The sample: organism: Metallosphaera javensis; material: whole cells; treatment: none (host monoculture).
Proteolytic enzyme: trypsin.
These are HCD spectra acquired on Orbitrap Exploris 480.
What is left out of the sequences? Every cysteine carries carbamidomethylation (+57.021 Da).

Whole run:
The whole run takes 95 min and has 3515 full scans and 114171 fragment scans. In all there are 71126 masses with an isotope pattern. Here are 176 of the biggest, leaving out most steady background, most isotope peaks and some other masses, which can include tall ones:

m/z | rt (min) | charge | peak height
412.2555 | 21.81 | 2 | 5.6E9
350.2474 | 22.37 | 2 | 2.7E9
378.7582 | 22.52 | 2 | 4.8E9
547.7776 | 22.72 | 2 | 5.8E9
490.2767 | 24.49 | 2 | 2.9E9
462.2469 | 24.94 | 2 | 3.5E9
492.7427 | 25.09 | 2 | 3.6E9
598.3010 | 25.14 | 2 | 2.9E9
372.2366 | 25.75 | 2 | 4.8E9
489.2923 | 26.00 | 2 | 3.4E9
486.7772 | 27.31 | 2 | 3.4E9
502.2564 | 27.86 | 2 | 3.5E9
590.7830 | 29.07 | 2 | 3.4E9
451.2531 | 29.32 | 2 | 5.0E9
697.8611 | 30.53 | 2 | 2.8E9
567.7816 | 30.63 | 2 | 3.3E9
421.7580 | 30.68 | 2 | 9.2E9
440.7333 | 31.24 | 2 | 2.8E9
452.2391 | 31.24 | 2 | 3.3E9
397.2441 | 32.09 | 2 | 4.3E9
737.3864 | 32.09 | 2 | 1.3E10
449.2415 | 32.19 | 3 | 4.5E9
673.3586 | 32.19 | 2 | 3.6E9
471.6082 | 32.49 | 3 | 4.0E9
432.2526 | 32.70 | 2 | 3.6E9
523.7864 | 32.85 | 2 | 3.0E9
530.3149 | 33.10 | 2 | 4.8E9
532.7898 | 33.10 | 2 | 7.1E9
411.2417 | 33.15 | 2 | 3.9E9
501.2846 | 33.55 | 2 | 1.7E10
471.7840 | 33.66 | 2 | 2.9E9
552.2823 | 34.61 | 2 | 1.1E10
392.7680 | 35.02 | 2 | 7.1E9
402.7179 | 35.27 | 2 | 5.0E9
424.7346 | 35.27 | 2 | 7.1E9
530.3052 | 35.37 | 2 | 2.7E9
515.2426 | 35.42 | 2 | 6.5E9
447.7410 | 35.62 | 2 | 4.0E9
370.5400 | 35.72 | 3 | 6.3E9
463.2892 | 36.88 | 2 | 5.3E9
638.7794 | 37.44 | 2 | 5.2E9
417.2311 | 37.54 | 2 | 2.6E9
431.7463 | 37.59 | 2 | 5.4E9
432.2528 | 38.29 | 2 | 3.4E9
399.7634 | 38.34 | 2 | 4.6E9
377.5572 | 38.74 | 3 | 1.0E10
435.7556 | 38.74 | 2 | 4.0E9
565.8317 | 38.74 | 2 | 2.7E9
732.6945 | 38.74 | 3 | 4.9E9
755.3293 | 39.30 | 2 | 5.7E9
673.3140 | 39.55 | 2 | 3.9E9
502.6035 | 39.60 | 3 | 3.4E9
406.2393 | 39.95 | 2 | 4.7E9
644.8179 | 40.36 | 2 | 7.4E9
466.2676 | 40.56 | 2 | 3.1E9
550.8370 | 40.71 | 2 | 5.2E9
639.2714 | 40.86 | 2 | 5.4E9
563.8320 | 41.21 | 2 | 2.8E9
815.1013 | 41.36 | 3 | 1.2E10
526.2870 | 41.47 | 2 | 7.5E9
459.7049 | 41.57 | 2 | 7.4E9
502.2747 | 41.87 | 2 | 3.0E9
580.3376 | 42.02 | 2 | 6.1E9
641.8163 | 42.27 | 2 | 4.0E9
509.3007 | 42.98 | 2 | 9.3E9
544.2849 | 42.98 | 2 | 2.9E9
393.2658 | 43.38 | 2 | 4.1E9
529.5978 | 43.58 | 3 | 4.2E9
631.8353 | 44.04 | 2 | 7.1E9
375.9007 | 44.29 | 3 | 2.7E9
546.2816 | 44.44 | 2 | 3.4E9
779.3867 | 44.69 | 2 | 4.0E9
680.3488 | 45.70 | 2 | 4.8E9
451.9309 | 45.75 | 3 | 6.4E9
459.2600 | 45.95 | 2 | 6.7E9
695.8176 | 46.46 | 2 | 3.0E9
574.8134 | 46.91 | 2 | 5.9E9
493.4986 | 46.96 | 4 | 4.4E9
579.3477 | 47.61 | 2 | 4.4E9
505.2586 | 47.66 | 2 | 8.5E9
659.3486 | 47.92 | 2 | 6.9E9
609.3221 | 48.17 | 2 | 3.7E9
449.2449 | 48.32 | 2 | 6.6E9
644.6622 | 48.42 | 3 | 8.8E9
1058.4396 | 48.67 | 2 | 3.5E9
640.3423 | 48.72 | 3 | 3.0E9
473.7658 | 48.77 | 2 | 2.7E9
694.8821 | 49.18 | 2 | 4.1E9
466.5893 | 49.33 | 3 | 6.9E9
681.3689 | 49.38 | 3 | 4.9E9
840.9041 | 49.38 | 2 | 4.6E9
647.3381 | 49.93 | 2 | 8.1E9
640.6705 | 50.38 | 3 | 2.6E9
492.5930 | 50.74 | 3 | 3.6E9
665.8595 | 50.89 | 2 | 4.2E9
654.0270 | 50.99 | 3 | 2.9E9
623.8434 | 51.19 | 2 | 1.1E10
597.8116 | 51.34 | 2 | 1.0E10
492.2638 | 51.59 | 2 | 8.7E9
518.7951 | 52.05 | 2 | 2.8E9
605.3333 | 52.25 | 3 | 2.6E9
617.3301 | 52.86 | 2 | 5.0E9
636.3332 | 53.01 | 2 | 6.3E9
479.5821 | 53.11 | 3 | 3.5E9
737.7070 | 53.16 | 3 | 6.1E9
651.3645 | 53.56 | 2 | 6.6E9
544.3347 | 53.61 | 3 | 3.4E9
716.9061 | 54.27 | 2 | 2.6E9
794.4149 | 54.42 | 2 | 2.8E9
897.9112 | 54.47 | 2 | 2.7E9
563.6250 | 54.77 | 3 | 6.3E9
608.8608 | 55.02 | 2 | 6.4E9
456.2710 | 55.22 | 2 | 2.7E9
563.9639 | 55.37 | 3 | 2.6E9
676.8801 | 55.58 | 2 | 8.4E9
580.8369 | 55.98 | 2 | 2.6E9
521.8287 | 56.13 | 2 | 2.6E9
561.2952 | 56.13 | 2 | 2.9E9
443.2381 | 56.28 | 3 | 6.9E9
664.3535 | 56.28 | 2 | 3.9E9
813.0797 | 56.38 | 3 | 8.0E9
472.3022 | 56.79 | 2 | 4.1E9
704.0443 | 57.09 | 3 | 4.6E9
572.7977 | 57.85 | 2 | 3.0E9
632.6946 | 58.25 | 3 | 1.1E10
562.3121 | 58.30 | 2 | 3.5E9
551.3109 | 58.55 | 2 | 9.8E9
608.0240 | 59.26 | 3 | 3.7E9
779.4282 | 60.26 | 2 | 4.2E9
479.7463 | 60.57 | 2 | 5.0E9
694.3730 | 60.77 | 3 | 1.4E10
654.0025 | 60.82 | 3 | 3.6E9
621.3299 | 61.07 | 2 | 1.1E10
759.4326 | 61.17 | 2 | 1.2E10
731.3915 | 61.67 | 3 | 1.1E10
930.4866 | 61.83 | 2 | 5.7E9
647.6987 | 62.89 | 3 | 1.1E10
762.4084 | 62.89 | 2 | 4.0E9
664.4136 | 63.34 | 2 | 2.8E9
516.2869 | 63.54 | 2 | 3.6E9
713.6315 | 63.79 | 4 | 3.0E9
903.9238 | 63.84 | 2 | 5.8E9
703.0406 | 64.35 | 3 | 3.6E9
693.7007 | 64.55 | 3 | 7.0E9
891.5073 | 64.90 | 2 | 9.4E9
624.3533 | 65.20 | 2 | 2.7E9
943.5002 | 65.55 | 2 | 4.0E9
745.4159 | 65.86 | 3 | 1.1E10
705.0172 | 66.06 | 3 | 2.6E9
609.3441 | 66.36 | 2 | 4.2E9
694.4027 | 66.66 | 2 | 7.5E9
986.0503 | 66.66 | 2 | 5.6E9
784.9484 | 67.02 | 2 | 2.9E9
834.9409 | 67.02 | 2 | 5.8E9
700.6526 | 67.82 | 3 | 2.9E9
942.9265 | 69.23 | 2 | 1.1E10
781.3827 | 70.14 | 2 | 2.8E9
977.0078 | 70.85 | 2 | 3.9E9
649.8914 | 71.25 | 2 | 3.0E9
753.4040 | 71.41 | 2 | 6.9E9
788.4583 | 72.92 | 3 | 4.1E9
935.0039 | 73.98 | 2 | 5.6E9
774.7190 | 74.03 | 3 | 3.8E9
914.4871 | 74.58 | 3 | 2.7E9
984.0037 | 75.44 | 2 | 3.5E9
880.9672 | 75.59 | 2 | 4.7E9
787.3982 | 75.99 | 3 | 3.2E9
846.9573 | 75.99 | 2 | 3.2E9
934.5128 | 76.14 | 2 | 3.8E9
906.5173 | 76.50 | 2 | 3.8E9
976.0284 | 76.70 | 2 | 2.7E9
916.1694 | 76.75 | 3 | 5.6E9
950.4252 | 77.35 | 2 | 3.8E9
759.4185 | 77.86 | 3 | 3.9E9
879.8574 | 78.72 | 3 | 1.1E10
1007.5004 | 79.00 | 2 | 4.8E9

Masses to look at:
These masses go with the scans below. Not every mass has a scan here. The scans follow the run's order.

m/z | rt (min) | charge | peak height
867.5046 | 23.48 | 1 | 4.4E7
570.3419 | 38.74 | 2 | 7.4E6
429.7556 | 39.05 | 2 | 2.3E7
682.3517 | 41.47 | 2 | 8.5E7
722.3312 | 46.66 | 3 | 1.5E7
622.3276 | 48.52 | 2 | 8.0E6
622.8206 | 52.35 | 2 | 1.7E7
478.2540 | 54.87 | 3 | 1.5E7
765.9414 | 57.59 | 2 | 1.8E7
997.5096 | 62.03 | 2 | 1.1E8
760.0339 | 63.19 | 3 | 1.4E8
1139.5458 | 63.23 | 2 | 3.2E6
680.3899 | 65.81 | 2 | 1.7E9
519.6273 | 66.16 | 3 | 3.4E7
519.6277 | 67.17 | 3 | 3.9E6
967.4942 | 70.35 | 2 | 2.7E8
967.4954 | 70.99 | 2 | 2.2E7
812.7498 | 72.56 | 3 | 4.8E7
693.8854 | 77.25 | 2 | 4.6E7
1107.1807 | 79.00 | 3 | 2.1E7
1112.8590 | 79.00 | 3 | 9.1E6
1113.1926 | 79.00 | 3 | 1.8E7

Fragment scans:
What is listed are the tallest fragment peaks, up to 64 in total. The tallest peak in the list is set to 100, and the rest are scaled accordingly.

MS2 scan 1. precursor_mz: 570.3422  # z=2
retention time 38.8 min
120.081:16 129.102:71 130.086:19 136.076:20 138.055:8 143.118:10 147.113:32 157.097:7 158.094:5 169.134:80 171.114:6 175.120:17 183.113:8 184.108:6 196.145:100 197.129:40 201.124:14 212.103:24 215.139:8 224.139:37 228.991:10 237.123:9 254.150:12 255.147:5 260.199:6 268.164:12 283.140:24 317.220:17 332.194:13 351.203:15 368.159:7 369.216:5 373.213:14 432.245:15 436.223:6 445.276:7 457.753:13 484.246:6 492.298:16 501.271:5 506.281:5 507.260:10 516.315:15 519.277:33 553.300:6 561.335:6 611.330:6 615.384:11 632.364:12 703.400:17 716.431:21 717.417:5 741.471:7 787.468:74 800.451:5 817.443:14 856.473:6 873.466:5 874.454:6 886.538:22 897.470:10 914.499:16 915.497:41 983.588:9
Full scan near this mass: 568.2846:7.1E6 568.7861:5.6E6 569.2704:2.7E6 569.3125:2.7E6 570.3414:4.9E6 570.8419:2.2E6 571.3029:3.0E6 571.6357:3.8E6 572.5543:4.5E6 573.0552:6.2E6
Peptide call: GVPVATVAIGGAK
Confidence: very high
Close rivals: -
Peak identities: 129.10 a(2), 130.09 y(1)-NH3, 147.11 y(1), 157.10 b(2), 201.12 y(2)-NH3, 254.15 b(3), 268.16 internal-PVA, 332.19 y(4), 369.22 internal-PVAT, 445.28 y(5), 492.30 y(11)++, 516.32 y(6), 561.34 prec-H2O++, 615.38 y(7), 716.43 y(8), 787.47 y(9), 886.54 y(10), 983.59 y(11)

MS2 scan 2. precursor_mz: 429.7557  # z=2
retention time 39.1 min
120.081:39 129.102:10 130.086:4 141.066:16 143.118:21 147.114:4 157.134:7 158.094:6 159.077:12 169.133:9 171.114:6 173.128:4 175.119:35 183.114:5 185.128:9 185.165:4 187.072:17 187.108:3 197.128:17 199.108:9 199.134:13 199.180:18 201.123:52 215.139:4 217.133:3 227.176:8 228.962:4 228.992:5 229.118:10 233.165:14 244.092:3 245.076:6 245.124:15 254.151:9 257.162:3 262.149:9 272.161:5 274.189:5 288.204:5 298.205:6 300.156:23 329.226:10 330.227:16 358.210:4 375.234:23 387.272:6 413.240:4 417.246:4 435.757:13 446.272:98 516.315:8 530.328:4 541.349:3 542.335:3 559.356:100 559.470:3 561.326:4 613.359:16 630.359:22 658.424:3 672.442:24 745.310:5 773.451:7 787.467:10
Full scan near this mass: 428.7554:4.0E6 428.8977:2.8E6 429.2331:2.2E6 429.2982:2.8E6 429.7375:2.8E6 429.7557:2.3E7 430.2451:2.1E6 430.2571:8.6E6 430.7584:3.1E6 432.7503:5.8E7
Peptide call: ADILAISR
Confidence: very high
Close rivals: -
Peak identities: 157.13 internal-LA-CO, 158.09 y(1)-NH3, 159.08 a(2), 173.13 internal-IS-CO, 175.12 y(1), 183.11 internal-IS-H2O, 185.13 internal-LA, 187.07 b(2), 199.18 internal-IL-CO, 201.12 internal-IS, 227.18 internal-IL, 229.12 internal-DI, 245.12 y(2)-NH3, 262.15 y(2), 272.16 a(3), 300.16 b(3), 358.21 y(3)-NH3, 375.23 y(3), 413.24 b(4), 446.27 y(4), 541.35 y(5)-H2O, 542.34 y(5)-NH3, 559.36 y(5), 672.44 y(6), 787.47 y(7)

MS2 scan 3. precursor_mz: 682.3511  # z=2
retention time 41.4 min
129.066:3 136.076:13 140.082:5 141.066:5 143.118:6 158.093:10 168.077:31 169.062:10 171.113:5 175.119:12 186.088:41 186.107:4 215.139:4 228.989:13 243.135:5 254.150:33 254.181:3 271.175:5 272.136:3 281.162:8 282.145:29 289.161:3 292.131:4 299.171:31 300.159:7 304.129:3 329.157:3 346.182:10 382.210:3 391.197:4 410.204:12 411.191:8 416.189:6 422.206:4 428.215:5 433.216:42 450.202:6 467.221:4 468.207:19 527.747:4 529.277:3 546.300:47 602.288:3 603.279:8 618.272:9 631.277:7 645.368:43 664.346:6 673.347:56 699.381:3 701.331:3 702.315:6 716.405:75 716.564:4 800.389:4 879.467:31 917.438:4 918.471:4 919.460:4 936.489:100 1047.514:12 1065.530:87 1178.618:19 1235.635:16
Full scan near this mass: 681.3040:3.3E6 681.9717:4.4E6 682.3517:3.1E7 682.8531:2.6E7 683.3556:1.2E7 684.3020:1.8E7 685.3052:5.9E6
Peptide call: QGIEGYAVISGNR
Confidence: very high
Close rivals: -
Peak identities: 136.08 Imm-Y, 143.12 internal-GI-CO, 158.09 a(2), 168.08 b(2)-H2O, 169.06 b(2)-NH3, 171.11 internal-GI, 175.12 y(1), 186.09 b(2), 215.14 internal-IE-CO, 243.14 internal-IE, 271.18 a(3), 272.14 y(2)-NH3, 281.16 b(3)-H2O, 282.15 b(3)-NH3, 289.16 y(2), 292.13 internal-GYA, 299.17 b(3), 329.16 y(3)-NH3, 346.18 y(3), 391.20 internal-GYAV, 410.20 b(4)-H2O, 411.19 b(4)-NH3, 416.19 y(4)-NH3, 428.22 b(4), 433.22 y(4), 467.22 b(5)-H2O, 468.21 b(5)-NH3, 529.28 y(5)-NH3, 546.30 y(5), 631.28 b(6)-NH3, 645.37 y(6), 673.35 prec-H2O++, 699.38 y(7)-NH3, 701.33 b(7)-H2O, 702.32 b(7)-NH3, 716.41 y(7), 800.39 b(8)-H2O, 879.47 y(8), 918.47 y(9)-H2O, 919.46 y(9)-NH3, 936.49 y(9), 1047.51 y(10)-H2O, 1065.53 y(10), 1178.62 y(11), 1235.64 y(12)

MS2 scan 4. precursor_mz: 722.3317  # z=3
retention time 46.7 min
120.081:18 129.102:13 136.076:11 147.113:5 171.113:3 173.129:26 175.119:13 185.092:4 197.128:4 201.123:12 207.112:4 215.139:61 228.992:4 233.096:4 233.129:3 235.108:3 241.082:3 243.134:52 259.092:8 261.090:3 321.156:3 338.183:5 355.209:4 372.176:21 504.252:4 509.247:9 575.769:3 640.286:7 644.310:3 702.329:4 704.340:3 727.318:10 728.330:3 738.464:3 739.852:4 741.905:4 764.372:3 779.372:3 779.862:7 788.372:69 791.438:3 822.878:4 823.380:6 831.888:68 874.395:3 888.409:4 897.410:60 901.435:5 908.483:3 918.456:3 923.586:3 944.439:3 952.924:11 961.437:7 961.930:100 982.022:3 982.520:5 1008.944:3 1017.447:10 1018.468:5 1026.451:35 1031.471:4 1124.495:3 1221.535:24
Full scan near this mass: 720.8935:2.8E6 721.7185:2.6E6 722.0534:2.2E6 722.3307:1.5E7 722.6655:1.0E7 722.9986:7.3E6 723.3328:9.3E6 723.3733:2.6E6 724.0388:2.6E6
Peptide call: no peptide assigned

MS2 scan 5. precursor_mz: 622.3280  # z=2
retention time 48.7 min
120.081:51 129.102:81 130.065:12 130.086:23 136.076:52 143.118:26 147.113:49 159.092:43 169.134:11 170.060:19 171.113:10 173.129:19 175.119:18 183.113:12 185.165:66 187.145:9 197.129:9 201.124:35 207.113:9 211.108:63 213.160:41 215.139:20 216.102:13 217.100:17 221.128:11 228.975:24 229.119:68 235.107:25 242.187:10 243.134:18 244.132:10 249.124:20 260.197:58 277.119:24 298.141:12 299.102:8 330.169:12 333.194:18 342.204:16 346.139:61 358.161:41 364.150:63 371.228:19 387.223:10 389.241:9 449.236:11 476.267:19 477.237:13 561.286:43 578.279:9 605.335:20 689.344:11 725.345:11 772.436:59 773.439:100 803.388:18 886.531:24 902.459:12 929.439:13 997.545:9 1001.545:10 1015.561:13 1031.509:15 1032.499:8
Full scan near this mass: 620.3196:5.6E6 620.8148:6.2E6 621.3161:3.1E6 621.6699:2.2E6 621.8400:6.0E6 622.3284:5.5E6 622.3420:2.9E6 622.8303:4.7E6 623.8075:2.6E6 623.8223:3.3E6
Peptide call: VLEVNGAPMWK
Confidence: very high
Close rivals: -
Peak identities: 129.10 y(1)-H2O, 130.09 y(1)-NH3, 147.11 y(1), 159.09 Imm-W, 185.17 a(2), 213.16 b(2), 333.19 y(2), 342.20 b(3), 561.29 y(4), 689.34 y(6), 803.39 y(7), 902.46 y(8), 1031.51 y(9)

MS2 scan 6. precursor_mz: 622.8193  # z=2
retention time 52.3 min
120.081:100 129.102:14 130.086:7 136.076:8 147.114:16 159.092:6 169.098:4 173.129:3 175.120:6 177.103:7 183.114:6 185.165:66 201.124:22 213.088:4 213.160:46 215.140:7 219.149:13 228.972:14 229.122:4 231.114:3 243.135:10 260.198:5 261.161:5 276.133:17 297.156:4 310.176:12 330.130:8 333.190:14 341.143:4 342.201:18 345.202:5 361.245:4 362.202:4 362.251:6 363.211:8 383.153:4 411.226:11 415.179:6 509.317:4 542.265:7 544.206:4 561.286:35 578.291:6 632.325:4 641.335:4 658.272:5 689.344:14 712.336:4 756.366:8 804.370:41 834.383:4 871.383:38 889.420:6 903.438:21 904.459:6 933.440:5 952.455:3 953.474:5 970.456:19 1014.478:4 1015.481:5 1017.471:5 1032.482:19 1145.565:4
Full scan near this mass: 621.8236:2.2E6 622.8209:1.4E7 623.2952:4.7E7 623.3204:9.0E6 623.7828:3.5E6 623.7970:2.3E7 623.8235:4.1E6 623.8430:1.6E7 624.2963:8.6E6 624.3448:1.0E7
Compared with scan 5, this peptide measures about 0.98 Da heavier. The peaks in common include that scan's b(2), b(3), y(1), y(2), y(4) and y(6). Moved by the same mass: scan 5's y(7) to 804.37, y(8) to 903.44, y(9) to 1032.48.
Peptide call: VLEVN(deam)GAPMWK
Confidence: very high
Close rivals: -
Peak identities: 129.10 y(1)-H2O, 130.09 y(1)-NH3, 147.11 y(1), 159.09 Imm-W, 169.10 internal-AP, 185.17 a(2), 213.16 b(2), 215.14 internal-LE-CO, 243.14 internal-LE, 333.19 y(2), 341.14 internal-N(deam)GAP, 342.20 b(3), 415.18 internal-PMW, 561.29 y(4), 632.33 y(5), 689.34 y(6), 804.37 y(7), 903.44 y(8), 1014.48 y(9)-H2O, 1015.48 y(9)-H2O M+1, 1032.48 y(9), 1145.57 y(10)

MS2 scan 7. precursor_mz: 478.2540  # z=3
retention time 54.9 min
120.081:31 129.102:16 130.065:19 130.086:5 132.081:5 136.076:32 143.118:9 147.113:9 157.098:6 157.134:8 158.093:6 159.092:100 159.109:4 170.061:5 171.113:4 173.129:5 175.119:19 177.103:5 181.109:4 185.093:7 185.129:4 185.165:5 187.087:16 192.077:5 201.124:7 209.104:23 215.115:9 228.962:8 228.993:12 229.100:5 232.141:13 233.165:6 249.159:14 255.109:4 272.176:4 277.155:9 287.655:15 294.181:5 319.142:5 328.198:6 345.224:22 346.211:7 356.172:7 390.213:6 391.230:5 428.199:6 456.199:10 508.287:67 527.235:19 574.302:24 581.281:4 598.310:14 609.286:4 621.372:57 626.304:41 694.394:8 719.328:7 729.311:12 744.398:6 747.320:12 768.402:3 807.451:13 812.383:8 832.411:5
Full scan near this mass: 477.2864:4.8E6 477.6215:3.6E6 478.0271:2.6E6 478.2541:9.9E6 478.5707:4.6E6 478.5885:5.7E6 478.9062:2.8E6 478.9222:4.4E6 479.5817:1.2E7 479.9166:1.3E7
Peptide call: AHFGNVWLYLGR
Confidence: very high
Close rivals: -
Peak identities: 120.08 Imm-F, 136.08 Imm-Y, 143.12 internal-LG-CO, 158.09 y(1)-NH3, 159.09 Imm-W, 171.11 internal-LG, 175.12 y(1), 181.11 a(2), 209.10 b(2), 215.12 y(2)-NH3, 232.14 y(2), 249.16 internal-LY-CO, 277.16 internal-LY, 319.14 internal-FGN, 328.20 y(3)-NH3, 345.22 y(3), 356.17 b(3), 456.20 internal-HFGN, 508.29 y(4), 527.24 b(5), 598.31 a(6), 621.37 y(5), 626.30 b(6), 807.45 y(6), 812.38 b(7)

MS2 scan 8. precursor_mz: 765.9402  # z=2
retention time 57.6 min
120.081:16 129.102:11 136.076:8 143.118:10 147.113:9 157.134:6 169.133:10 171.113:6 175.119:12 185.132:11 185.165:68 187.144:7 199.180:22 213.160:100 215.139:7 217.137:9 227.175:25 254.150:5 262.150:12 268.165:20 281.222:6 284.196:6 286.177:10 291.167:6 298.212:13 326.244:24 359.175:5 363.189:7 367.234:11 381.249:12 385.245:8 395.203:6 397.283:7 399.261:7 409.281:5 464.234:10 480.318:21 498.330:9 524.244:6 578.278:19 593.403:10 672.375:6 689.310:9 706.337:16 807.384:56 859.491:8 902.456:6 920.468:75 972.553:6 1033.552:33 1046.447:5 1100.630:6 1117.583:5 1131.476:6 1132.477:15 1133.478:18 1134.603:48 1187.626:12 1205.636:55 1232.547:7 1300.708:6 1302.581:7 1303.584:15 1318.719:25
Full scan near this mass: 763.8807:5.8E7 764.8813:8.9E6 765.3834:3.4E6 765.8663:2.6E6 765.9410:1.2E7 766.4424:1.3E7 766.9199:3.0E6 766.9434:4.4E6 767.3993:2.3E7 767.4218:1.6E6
Peptide call: VLIATILTQNTTDK
Confidence: very high
Close rivals: -
Peak identities: 129.10 y(1)-H2O, 147.11 y(1), 185.17 a(2), 187.14 internal-TI-CO, 199.18 internal-LI-CO, 213.16 b(2), 215.14 internal-TI, 227.18 internal-LI, 268.17 internal-IAT-H2O, 286.18 internal-IAT, 298.21 internal-LIA, 326.24 b(3), 363.19 y(3), 397.28 b(4), 399.26 internal-LIAT, 464.23 y(4), 480.32 b(5)-H2O, 498.33 b(5), 578.28 y(5), 593.40 b(6)-H2O, 689.31 y(6)-NH3, 706.34 y(6), 807.38 y(7), 902.46 y(8)-H2O, 920.47 y(8), 1033.55 y(9), 1117.58 y(10)-NH3, 1134.60 y(10), 1187.63 y(11)-H2O, 1205.64 y(11), 1300.71 y(12)-H2O, 1318.72 y(12)
Apparently also in the isolation window: IMNAGALGAEVIVSGK, charge 2, m/z 765.42; its peaks: 291.17 y(3), 359.18 b(3), 859.49 y(9), 1100.63 y(12)

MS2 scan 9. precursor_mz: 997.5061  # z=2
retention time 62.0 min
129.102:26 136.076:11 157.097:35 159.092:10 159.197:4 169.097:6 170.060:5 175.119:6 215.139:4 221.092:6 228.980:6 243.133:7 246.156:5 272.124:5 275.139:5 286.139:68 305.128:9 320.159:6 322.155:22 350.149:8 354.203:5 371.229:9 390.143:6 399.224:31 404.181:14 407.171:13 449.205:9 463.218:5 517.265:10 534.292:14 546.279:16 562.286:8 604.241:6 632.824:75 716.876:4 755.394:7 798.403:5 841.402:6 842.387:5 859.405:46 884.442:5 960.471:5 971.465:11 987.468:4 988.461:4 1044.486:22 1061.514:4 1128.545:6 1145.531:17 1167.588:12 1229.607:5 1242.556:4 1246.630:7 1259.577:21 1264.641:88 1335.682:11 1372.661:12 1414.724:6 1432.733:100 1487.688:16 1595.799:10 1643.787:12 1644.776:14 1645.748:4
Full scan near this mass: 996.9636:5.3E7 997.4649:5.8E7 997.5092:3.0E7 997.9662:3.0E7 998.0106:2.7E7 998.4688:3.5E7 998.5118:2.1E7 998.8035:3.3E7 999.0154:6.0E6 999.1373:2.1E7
Peptide call: GVELYPAPPVSEYSSLTGK
Confidence: very high
Close rivals: -
Peak identities: 129.10 a(2), 136.08 Imm-Y, 157.10 b(2), 169.10 internal-PA, 215.14 internal-LT, 243.13 internal-EL, 286.14 b(3), 371.23 a(4), 399.22 b(4), 534.29 a(5), 562.29 b(5), 632.82 y(12)++, 716.88 y(14)++, 755.39 y(7), 798.40 y(15)++, 884.44 y(8), 971.47 y(9), 1167.59 y(11), 1246.63 y(12)-H2O, 1264.64 y(12), 1335.68 y(13), 1414.72 y(14)-H2O, 1432.73 y(14), 1595.80 y(15)
Apparently also in the isolation window: WYGVDLNTGQPTDNWAR, charge 2, m/z 996.96; its peaks: 175.12 y(1), 246.16 y(2), 350.15 b(2), 407.17 b(3), 546.28 y(4), 859.41 y(7), 987.47 y(8), 1044.49 y(9), 1145.53 y(10), 1259.58 y(11), 1372.66 y(12), 1487.69 y(13), 1643.79 y(15)

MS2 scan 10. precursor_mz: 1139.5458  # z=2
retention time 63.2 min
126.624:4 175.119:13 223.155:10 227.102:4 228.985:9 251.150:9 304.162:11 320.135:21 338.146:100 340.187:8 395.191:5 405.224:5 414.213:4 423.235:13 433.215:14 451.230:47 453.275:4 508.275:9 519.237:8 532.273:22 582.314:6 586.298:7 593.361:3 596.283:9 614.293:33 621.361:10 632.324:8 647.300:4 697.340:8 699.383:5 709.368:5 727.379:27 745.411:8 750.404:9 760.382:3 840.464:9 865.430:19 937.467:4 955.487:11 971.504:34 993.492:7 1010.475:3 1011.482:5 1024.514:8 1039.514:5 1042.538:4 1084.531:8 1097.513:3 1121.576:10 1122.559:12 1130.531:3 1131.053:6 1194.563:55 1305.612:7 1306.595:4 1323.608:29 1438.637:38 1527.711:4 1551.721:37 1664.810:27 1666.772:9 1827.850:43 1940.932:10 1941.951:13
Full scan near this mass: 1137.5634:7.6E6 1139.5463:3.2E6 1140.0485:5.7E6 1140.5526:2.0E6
Peptide call: EAHIYLLDEPSSYLDVEER
Confidence: very high
Close rivals: -
Peak identities: 175.12 y(1), 223.16 internal-HI-CO, 227.10 internal-EP, 251.15 internal-HI, 304.16 y(2), 320.14 b(3)-H2O, 338.15 b(3), 414.21 internal-HIY, 423.24 a(4), 433.22 b(4)-H2O, 451.23 b(4), 532.27 y(4), 586.30 a(5), 596.28 b(5)-H2O, 614.29 b(5), 647.30 y(5), 699.38 a(6), 709.37 b(6)-H2O, 727.38 b(6), 760.38 y(6), 840.46 b(7), 955.49 b(8), 1010.48 y(8), 1039.51 y(17)++, 1084.53 b(9), 1097.51 y(9), 1130.53 prec-H2O++, 1194.56 y(10), 1323.61 y(11), 1438.64 y(12), 1551.72 y(13), 1664.81 y(14), 1827.85 y(15), 1940.93 y(16), 1941.95 y(16) M+1

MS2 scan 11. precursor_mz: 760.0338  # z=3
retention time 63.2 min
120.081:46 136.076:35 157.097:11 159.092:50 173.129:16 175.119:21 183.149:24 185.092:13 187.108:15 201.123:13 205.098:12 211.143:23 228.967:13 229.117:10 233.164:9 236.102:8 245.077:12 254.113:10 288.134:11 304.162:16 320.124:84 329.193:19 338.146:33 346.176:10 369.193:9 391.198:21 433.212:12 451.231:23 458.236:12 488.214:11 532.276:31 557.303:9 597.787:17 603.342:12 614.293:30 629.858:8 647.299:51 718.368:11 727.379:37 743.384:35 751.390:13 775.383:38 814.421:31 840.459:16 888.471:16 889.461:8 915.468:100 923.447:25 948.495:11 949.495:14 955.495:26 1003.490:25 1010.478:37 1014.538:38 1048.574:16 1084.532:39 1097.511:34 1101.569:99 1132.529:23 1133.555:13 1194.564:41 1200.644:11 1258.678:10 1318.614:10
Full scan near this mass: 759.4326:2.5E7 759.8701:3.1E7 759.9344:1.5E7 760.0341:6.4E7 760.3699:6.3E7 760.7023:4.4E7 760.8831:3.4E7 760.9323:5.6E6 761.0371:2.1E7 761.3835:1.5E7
The same neutral mass as scan 10, at another charge and at about the same time. Recurring here: scan 10's b(9), y(1), y(2), y(4), y(5), y(8), y(9) and y(10).
Peptide call: EAHIYLLDEPSSYLDVEER
Confidence: very high
Close rivals: -
Peak identities: 136.08 Imm-Y, 175.12 y(1), 304.16 y(2), 338.15 b(3), 451.23 b(4), 532.28 y(4), 597.79 y(10)++, 614.29 b(5), 647.30 y(5), 727.38 b(6), 840.46 b(7), 923.45 y(7), 955.50 b(8), 1010.48 y(8), 1084.53 b(9), 1097.51 y(9), 1194.56 y(10)

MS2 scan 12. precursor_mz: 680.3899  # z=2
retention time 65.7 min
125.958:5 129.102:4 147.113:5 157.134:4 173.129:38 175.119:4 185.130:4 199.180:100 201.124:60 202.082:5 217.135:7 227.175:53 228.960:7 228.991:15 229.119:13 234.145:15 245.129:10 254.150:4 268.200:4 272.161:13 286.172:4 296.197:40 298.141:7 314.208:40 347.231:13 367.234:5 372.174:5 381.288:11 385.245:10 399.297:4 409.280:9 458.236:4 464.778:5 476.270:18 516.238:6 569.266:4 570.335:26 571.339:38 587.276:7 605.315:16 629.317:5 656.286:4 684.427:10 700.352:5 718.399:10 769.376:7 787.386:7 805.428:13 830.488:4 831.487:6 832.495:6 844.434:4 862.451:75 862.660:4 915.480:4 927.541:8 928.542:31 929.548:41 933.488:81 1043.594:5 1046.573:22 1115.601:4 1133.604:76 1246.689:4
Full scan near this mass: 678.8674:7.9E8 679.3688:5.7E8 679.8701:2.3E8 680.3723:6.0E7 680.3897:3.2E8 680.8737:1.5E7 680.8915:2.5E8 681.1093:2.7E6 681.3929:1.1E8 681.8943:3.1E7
Peptide call: LLSLAGSLEELSK
Confidence: very high
Close rivals: -
Peak identities: 129.10 y(1)-H2O, 147.11 y(1), 157.13 internal-LA-CO, 173.13 internal-LS-CO, 185.13 internal-LA, 199.18 a(2), 201.12 internal-LS, 227.18 b(2), 234.15 y(2), 254.15 internal-SLA-H2O, 272.16 internal-SLA, 296.20 b(3)-H2O, 314.21 b(3), 347.23 y(3), 372.17 internal-LEE, 385.25 internal-LSLA, 409.28 b(4)-H2O, 476.27 y(4), 605.32 y(5), 718.40 y(6), 805.43 y(7), 844.43 y(8)-H2O, 862.45 y(8), 915.48 y(9)-H2O, 933.49 y(9), 1046.57 y(10), 1115.60 y(11)-H2O, 1133.60 y(11), 1246.69 y(12)

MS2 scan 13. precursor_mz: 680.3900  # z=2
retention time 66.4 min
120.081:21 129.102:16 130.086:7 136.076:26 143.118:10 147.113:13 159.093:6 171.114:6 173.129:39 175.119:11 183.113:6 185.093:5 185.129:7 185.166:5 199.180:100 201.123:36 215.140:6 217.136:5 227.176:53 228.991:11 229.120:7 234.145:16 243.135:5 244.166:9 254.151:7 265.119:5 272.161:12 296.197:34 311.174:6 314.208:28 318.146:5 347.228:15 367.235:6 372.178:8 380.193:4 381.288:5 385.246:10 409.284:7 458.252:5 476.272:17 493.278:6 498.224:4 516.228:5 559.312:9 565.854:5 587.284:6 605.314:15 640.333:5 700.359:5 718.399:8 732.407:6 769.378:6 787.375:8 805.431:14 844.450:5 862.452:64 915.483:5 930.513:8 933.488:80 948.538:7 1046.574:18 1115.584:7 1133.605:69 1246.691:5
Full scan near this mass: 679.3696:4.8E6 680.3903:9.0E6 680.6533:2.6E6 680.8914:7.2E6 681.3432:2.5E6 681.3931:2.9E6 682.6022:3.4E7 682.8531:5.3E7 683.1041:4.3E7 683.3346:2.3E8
Same precursor as scan 12. The peaks in common include that scan's y(5), y(6), y(7), y(8), y(9), y(10), y(11) and y(12).
Peptide call: LLSLAGSLEELSK
Confidence: very high
Close rivals: -
Peak identities: 129.10 y(1)-H2O, 130.09 y(1)-NH3, 147.11 y(1), 173.13 internal-LS-CO, 183.11 internal-LS-H2O, 185.13 internal-LA, 199.18 a(2), 201.12 internal-LS, 215.14 internal-LE-CO, 227.18 b(2), 234.15 y(2), 243.14 internal-LE, 254.15 internal-SLA-H2O, 272.16 internal-SLA, 296.20 b(3)-H2O, 314.21 b(3), 347.23 y(3), 372.18 internal-LEE, 385.25 internal-LSLA, 409.28 b(4)-H2O, 476.27 y(4), 605.31 y(5), 718.40 y(6), 805.43 y(7), 844.45 y(8)-H2O, 862.45 y(8), 915.48 y(9)-H2O, 933.49 y(9), 1046.57 y(10), 1133.61 y(11), 1246.69 y(12)

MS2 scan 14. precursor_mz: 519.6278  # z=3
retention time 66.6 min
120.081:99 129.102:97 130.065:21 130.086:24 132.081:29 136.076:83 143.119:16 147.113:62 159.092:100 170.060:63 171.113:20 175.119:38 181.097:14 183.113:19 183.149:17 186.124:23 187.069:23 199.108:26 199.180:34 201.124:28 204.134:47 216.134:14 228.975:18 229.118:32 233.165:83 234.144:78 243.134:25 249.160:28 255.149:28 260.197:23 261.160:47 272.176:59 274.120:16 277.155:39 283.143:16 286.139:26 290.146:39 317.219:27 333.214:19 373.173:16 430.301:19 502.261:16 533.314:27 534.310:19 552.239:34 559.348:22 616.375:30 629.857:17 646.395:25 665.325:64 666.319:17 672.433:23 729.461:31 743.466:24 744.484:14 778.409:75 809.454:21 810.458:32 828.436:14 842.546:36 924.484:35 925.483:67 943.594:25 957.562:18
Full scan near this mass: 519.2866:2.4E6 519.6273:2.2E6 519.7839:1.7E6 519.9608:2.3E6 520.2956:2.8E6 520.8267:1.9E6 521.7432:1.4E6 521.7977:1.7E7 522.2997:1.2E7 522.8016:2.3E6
Peptide call: WIN(deam)GKDVALELLGK
Confidence: high
Close rivals: -
Peak identities: 129.10 y(1)-H2O, 130.09 y(1)-NH3, 147.11 y(1), 159.09 Imm-W, 186.12 y(2)-H2O, 204.13 y(2), 272.18 a(2), 286.14 internal-IN(deam)G, 317.22 y(3), 430.30 y(4), 559.35 y(5), 672.43 y(6), 743.47 y(7), 842.55 y(8), 957.56 y(9)

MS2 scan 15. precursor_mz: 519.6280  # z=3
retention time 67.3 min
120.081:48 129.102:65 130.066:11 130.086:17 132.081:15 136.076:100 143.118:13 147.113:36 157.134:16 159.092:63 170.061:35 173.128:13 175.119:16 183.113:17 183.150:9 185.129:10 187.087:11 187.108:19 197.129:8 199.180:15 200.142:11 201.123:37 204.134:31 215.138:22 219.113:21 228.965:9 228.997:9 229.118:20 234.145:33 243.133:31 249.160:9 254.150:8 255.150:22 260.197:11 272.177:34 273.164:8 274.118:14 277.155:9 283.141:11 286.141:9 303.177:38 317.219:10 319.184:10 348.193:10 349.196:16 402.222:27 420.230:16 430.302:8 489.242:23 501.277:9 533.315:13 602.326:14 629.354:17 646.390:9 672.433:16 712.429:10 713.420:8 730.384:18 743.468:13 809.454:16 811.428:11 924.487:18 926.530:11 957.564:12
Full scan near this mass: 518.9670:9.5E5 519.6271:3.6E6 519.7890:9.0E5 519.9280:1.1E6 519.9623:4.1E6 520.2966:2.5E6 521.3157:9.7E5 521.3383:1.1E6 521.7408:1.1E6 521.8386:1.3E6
Same precursor as scan 14. The peaks in common include scan 14's y(1), y(2), y(3), y(4), y(6), y(7) and y(9).
Peptide call: WIN(deam)GKDVALELLGK
Confidence: high
Close rivals: -
Peak identities: 129.10 y(1)-H2O, 130.09 y(1)-NH3, 147.11 y(1), 159.09 Imm-W, 187.11 y(2)-NH3, 204.13 y(2), 272.18 a(2), 286.14 internal-IN(deam)G, 317.22 y(3), 430.30 y(4), 629.35 y(12)++, 672.43 y(6), 743.47 y(7), 957.56 y(9)

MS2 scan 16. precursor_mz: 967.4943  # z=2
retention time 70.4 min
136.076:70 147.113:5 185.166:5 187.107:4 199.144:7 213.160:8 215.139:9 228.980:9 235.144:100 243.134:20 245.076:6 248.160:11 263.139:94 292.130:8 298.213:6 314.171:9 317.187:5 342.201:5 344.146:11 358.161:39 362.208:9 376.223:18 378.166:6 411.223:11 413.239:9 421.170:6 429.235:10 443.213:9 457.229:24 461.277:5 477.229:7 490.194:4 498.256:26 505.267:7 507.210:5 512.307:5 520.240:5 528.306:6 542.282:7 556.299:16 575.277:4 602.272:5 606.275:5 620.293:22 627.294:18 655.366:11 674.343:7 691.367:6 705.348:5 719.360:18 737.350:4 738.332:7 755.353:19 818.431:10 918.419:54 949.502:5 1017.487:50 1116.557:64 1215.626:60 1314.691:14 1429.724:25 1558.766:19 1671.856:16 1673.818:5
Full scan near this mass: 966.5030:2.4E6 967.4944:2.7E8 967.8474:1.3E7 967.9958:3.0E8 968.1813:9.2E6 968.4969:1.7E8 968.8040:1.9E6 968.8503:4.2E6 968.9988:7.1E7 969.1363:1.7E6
Peptide call: YVLEDVVVVYQESYTK
Confidence: very high
Close rivals: -
Peak identities: 136.08 Imm-Y, 147.11 y(1), 185.17 internal-VL-CO, 199.14 internal-VV, 213.16 internal-VL, 215.14 internal-LE-CO, 235.14 a(2), 243.13 internal-LE, 245.08 internal-ED, 248.16 y(2), 263.14 b(2), 292.13 internal-YQ, 298.21 internal-VVV, 314.17 internal-DVV, 342.20 internal-VLE, 344.15 internal-EDV, 358.16 internal-LED, 362.21 internal-VVY, 376.22 b(3), 411.22 y(3), 413.24 internal-DVVV, 421.17 internal-YQE, 443.21 internal-EDVV, 457.23 internal-VLED, 461.28 internal-VVVY, 498.26 y(4), 505.27 b(4), 520.24 internal-VYQE, 620.29 b(5), 627.29 y(5), 691.37 a(6), 719.36 b(6), 737.35 y(6)-H2O, 738.33 y(6)-NH3, 755.35 y(6), 818.43 b(7), 918.42 y(7), 1017.49 y(8), 1116.56 y(9), 1215.63 y(10), 1314.69 y(11), 1429.72 y(12), 1558.77 y(13), 1671.86 y(14)

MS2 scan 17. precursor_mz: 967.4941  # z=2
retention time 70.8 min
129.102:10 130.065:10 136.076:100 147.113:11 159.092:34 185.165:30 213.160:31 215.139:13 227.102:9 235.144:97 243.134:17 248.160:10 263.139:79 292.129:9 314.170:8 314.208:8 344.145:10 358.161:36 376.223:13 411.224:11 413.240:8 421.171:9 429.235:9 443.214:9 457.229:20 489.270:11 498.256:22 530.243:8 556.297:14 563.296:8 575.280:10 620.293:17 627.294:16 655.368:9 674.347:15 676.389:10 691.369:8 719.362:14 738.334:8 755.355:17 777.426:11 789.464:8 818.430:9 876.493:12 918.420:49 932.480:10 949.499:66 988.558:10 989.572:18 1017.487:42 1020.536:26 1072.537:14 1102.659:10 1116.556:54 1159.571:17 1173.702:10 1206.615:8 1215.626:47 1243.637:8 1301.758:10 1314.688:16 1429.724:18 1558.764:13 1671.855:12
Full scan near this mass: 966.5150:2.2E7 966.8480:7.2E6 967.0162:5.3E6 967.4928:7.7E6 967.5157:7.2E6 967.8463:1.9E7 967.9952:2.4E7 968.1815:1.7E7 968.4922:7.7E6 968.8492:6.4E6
The same precursor as scan 16 and at about the same time. The peaks in common include scan 16's y(7), y(8), y(9), y(10), y(11), y(12), y(13) and y(14).
Peptide call: YVLEDVVVVYQESYTK
Confidence: very high
Close rivals: -
Peak identities: 129.10 y(1)-H2O, 136.08 Imm-Y, 147.11 y(1), 215.14 internal-LE-CO, 235.14 a(2), 243.13 internal-LE, 248.16 y(2), 263.14 b(2), 292.13 internal-YQ, 314.17 internal-DVV, 344.15 internal-EDV, 358.16 internal-LED, 376.22 b(3), 411.22 y(3), 413.24 internal-DVVV, 421.17 internal-YQE, 443.21 internal-EDVV, 457.23 internal-VLED, 498.26 y(4), 620.29 b(5), 627.29 y(5), 691.37 a(6), 719.36 b(6), 738.33 y(6)-NH3, 755.36 y(6), 818.43 b(7), 918.42 y(7), 1017.49 y(8), 1116.56 y(9), 1215.63 y(10), 1314.69 y(11), 1429.72 y(12), 1558.76 y(13), 1671.86 y(14)
Apparently also in the isolation window: VLTPAASHVILAQYETWAPSYLNVEK, charge 3, m/z 967.51; its peaks: 213.16 b(2), 314.21 b(3), 489.27 y(4), 777.43 b(8), 876.49 b(9), 949.50 y(8), 989.57 b(10), 1020.54 y(9), 1102.66 b(11), 1173.70 b(12), 1206.62 y(10), 1301.76 b(13)

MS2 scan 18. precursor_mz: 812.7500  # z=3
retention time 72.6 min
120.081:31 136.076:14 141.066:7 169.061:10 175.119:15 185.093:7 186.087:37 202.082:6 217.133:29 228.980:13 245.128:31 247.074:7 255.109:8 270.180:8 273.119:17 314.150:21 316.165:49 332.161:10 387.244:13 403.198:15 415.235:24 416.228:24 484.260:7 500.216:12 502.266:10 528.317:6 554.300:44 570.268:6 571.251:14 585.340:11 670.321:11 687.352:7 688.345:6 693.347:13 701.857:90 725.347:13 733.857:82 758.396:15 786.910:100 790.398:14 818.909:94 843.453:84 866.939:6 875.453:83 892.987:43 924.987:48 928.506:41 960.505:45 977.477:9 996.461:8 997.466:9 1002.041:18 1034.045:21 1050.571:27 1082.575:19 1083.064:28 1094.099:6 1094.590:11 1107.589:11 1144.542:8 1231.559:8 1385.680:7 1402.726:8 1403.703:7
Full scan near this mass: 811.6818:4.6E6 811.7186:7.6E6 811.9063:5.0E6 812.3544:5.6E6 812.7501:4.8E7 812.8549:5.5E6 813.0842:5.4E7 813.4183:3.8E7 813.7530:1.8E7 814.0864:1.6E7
Peptide call: ANSPFAILGIPMDITSSFRPGSR at M+2
Confidence: low
Close rivals: -
Peak identities: 120.08 Imm-F, 169.06 b(2)-NH3, 175.12 y(1), 186.09 b(2), 255.11 b(3)-H2O, 273.12 b(3), 314.15 internal-SPF-H2O, 316.17 internal-PFA, 332.16 internal-SPF, 403.20 internal-SPFA, 416.23 y(4), 500.22 b(5)-NH3, 554.30 y(10)++, 570.27 b(6)-H2O, 571.25 b(6)-NH3, 875.45 y(8)-H2O, 977.48 y(9)-NH3, 1107.59 y(10)

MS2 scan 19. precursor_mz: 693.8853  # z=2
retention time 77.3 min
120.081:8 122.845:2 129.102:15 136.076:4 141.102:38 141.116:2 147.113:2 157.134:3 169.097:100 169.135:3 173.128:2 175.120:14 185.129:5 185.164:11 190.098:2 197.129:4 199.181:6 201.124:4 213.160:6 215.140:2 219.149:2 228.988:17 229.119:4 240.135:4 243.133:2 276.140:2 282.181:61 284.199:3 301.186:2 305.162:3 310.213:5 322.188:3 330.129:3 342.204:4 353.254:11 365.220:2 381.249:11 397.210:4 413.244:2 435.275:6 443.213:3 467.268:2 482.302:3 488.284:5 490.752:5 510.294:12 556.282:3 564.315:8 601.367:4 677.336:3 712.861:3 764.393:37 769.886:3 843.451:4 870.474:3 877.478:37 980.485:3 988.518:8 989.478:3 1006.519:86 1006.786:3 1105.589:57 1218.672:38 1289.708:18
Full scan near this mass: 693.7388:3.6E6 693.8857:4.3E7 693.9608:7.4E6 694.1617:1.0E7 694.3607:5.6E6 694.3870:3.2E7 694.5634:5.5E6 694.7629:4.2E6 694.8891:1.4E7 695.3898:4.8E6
Peptide call: PALVEIAEELFR
Confidence: very high
Close rivals: -
Peak identities: 120.08 Imm-F, 141.10 a(2), 157.13 internal-AL-CO, 169.10 b(2), 175.12 y(1), 185.13 internal-AL, 185.16 internal-LV-CO, 201.12 internal-VE-CO, 213.16 internal-LV, 215.14 internal-EI-CO, 229.12 internal-VE, 243.13 internal-EI, 282.18 b(3), 284.20 internal-ALV, 305.16 y(2)-NH3, 322.19 y(2), 330.13 internal-AEE, 342.20 internal-LVE, 353.25 a(4), 381.25 b(4), 435.28 y(3), 443.21 internal-EIAE, 510.29 b(5), 564.32 y(4), 764.39 y(6), 877.48 y(7), 988.52 y(8)-H2O, 1006.52 y(8), 1105.59 y(9), 1218.67 y(10), 1289.71 y(11)

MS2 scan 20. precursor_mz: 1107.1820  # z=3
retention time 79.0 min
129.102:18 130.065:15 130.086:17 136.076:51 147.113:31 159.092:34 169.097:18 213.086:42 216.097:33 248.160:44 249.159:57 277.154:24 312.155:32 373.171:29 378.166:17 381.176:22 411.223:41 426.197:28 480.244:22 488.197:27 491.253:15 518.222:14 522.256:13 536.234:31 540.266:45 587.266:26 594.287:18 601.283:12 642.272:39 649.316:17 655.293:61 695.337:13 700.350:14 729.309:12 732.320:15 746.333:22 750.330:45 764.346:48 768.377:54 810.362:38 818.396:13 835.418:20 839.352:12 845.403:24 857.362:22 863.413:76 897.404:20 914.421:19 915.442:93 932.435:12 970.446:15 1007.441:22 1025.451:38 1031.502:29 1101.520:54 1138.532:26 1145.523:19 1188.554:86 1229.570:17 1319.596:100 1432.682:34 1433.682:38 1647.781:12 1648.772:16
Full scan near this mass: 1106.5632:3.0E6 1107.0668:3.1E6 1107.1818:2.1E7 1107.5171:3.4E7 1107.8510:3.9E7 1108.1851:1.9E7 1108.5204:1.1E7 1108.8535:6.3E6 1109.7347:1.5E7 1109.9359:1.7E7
Peptide call: YIGSDIDVPAPDVNTDSQIMSWFLDEYTK
Confidence: very high
Close rivals: -
Peak identities: 129.10 y(1)-H2O, 130.09 y(1)-NH3, 136.08 Imm-Y, 147.11 y(1), 159.09 Imm-W, 169.10 internal-PA, 213.09 internal-PD, 216.10 internal-NT, 248.16 y(2), 249.16 a(2), 277.15 b(2), 312.16 internal-DVP, 373.17 internal-IGSD, 381.18 internal-PAPD, 411.22 y(3), 426.20 internal-PDVN, 480.24 internal-PAPDV, 518.22 b(5)-H2O, 522.26 y(4)-H2O, 536.23 b(5), 540.27 y(4), 594.29 internal-PAPDVN, 642.27 internal-PDVNTD, 649.32 b(6), 655.29 y(5), 746.33 b(7)-H2O, 764.35 b(7), 768.38 y(6), 835.42 a(8), 845.40 b(8)-H2O, 863.41 b(8), 915.44 y(7), 1031.50 b(10), 1101.52 y(8), 1188.55 y(9), 1319.60 y(10), 1432.68 y(11), 1433.68 y(11) M+1, 1647.78 y(13), 1648.77 y(13) M+1

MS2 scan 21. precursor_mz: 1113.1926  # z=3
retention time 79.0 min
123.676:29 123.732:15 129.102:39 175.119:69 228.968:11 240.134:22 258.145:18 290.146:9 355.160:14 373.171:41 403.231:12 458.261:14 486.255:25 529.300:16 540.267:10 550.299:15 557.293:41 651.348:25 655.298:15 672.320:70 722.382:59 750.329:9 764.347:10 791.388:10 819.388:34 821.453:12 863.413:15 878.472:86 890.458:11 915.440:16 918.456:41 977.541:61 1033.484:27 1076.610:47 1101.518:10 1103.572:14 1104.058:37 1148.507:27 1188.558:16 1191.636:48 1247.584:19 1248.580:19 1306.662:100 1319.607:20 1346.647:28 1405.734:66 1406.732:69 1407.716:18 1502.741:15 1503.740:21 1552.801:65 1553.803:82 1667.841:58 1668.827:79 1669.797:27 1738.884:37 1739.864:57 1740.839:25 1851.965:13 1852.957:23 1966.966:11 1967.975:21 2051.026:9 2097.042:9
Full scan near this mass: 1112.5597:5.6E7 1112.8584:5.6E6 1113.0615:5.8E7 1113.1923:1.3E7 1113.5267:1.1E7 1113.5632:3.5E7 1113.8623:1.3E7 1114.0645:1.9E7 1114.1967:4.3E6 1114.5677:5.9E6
Peptide call: YIGSDIDVPAPDVNTDSQIM(ox)SWFLDEYTK at M+2
Confidence: low
Close rivals: YIGSDIDVP(ox)APDVNTDSQIMSWFLDEYTK at M+2 (very low); YIGSDIDVPAP(ox)DVNTDSQIMSWFLDEYTK at M+2 (very low)
Peak identities, taking the likeliest candidate: 129.10 y(1)-H2O, 540.27 y(4), 655.30 y(5), 764.35 b(7), 863.41 b(8), 915.44 y(7), 1101.52 y(8), 1188.56 y(9)

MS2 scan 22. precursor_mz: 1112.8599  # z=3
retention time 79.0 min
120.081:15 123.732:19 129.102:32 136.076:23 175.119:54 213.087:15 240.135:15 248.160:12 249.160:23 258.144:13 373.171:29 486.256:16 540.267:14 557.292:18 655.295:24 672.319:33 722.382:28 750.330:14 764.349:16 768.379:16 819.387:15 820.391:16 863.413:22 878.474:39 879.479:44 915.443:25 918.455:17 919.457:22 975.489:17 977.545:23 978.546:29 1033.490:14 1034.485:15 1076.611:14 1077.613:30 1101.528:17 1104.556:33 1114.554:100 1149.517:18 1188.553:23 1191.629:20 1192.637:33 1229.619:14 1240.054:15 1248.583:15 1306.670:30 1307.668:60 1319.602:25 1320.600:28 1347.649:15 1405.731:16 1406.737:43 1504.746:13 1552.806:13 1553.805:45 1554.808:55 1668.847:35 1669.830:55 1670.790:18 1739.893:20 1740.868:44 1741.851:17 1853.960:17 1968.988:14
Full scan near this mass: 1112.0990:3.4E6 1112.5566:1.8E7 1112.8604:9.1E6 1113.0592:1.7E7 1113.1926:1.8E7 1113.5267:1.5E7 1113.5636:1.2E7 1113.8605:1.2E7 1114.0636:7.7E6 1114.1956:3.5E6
Peptide call: YIGSDIDVPAPDVNTDSQIM(ox)SWFLDEYTK at M+1
Confidence: very low
Close rivals: YIGSDIDVP(ox)APDVNTDSQIMSWFLDEYTK at M+1 (very low); YIGSDIDVPAP(ox)DVNTDSQIMSWFLDEYTK at M+1 (very low)
Peak identities, taking the likeliest candidate: 120.08 Imm-F, 129.10 y(1)-H2O, 136.08 Imm-Y, 248.16 y(2), 249.16 a(2), 540.27 y(4), 655.30 y(5), 764.35 b(7), 768.38 y(6), 863.41 b(8), 915.44 y(7), 1101.53 y(8), 1188.55 y(9)

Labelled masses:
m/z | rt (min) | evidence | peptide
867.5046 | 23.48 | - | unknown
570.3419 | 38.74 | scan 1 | GVPVATVAIGGAK
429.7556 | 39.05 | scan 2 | ADILAISR
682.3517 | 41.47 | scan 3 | QGIEGYAVISGNR
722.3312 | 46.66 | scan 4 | unknown
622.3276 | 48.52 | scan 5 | VLEVNGAPMWK
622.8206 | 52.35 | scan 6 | VLEVN(deam)GAPMWK
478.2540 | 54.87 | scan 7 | AHFGNVWLYLGR
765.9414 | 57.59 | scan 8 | VLIATILTQNTTDK
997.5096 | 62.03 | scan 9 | GVELYPAPPVSEYSSLTGK
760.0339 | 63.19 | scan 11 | EAHIYLLDEPSSYLDVEER
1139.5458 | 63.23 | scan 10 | EAHIYLLDEPSSYLDVEER
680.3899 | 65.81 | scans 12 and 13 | LLSLAGSLEELSK
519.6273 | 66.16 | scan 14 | WIN(deam)GKDVALELLGK
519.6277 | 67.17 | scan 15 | WIN(deam)GKDVALELLGK
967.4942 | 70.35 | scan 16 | YVLEDVVVVYQESYTK
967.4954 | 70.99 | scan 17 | YVLEDVVVVYQESYTK
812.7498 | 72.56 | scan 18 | ANSPFAILGIPMDITSSFRPGSR at M+2 (uncertain)
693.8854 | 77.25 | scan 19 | PALVEIAEELFR
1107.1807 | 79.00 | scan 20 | YIGSDIDVPAPDVNTDSQIMSWFLDEYTK
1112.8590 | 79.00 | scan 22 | YIGSDIDVPAPDVNTDSQIM(ox)SWFLDEYTK at M+1 (site uncertain)
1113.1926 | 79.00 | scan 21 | YIGSDIDVPAPDVNTDSQIM(ox)SWFLDEYTK at M+2 (site uncertain)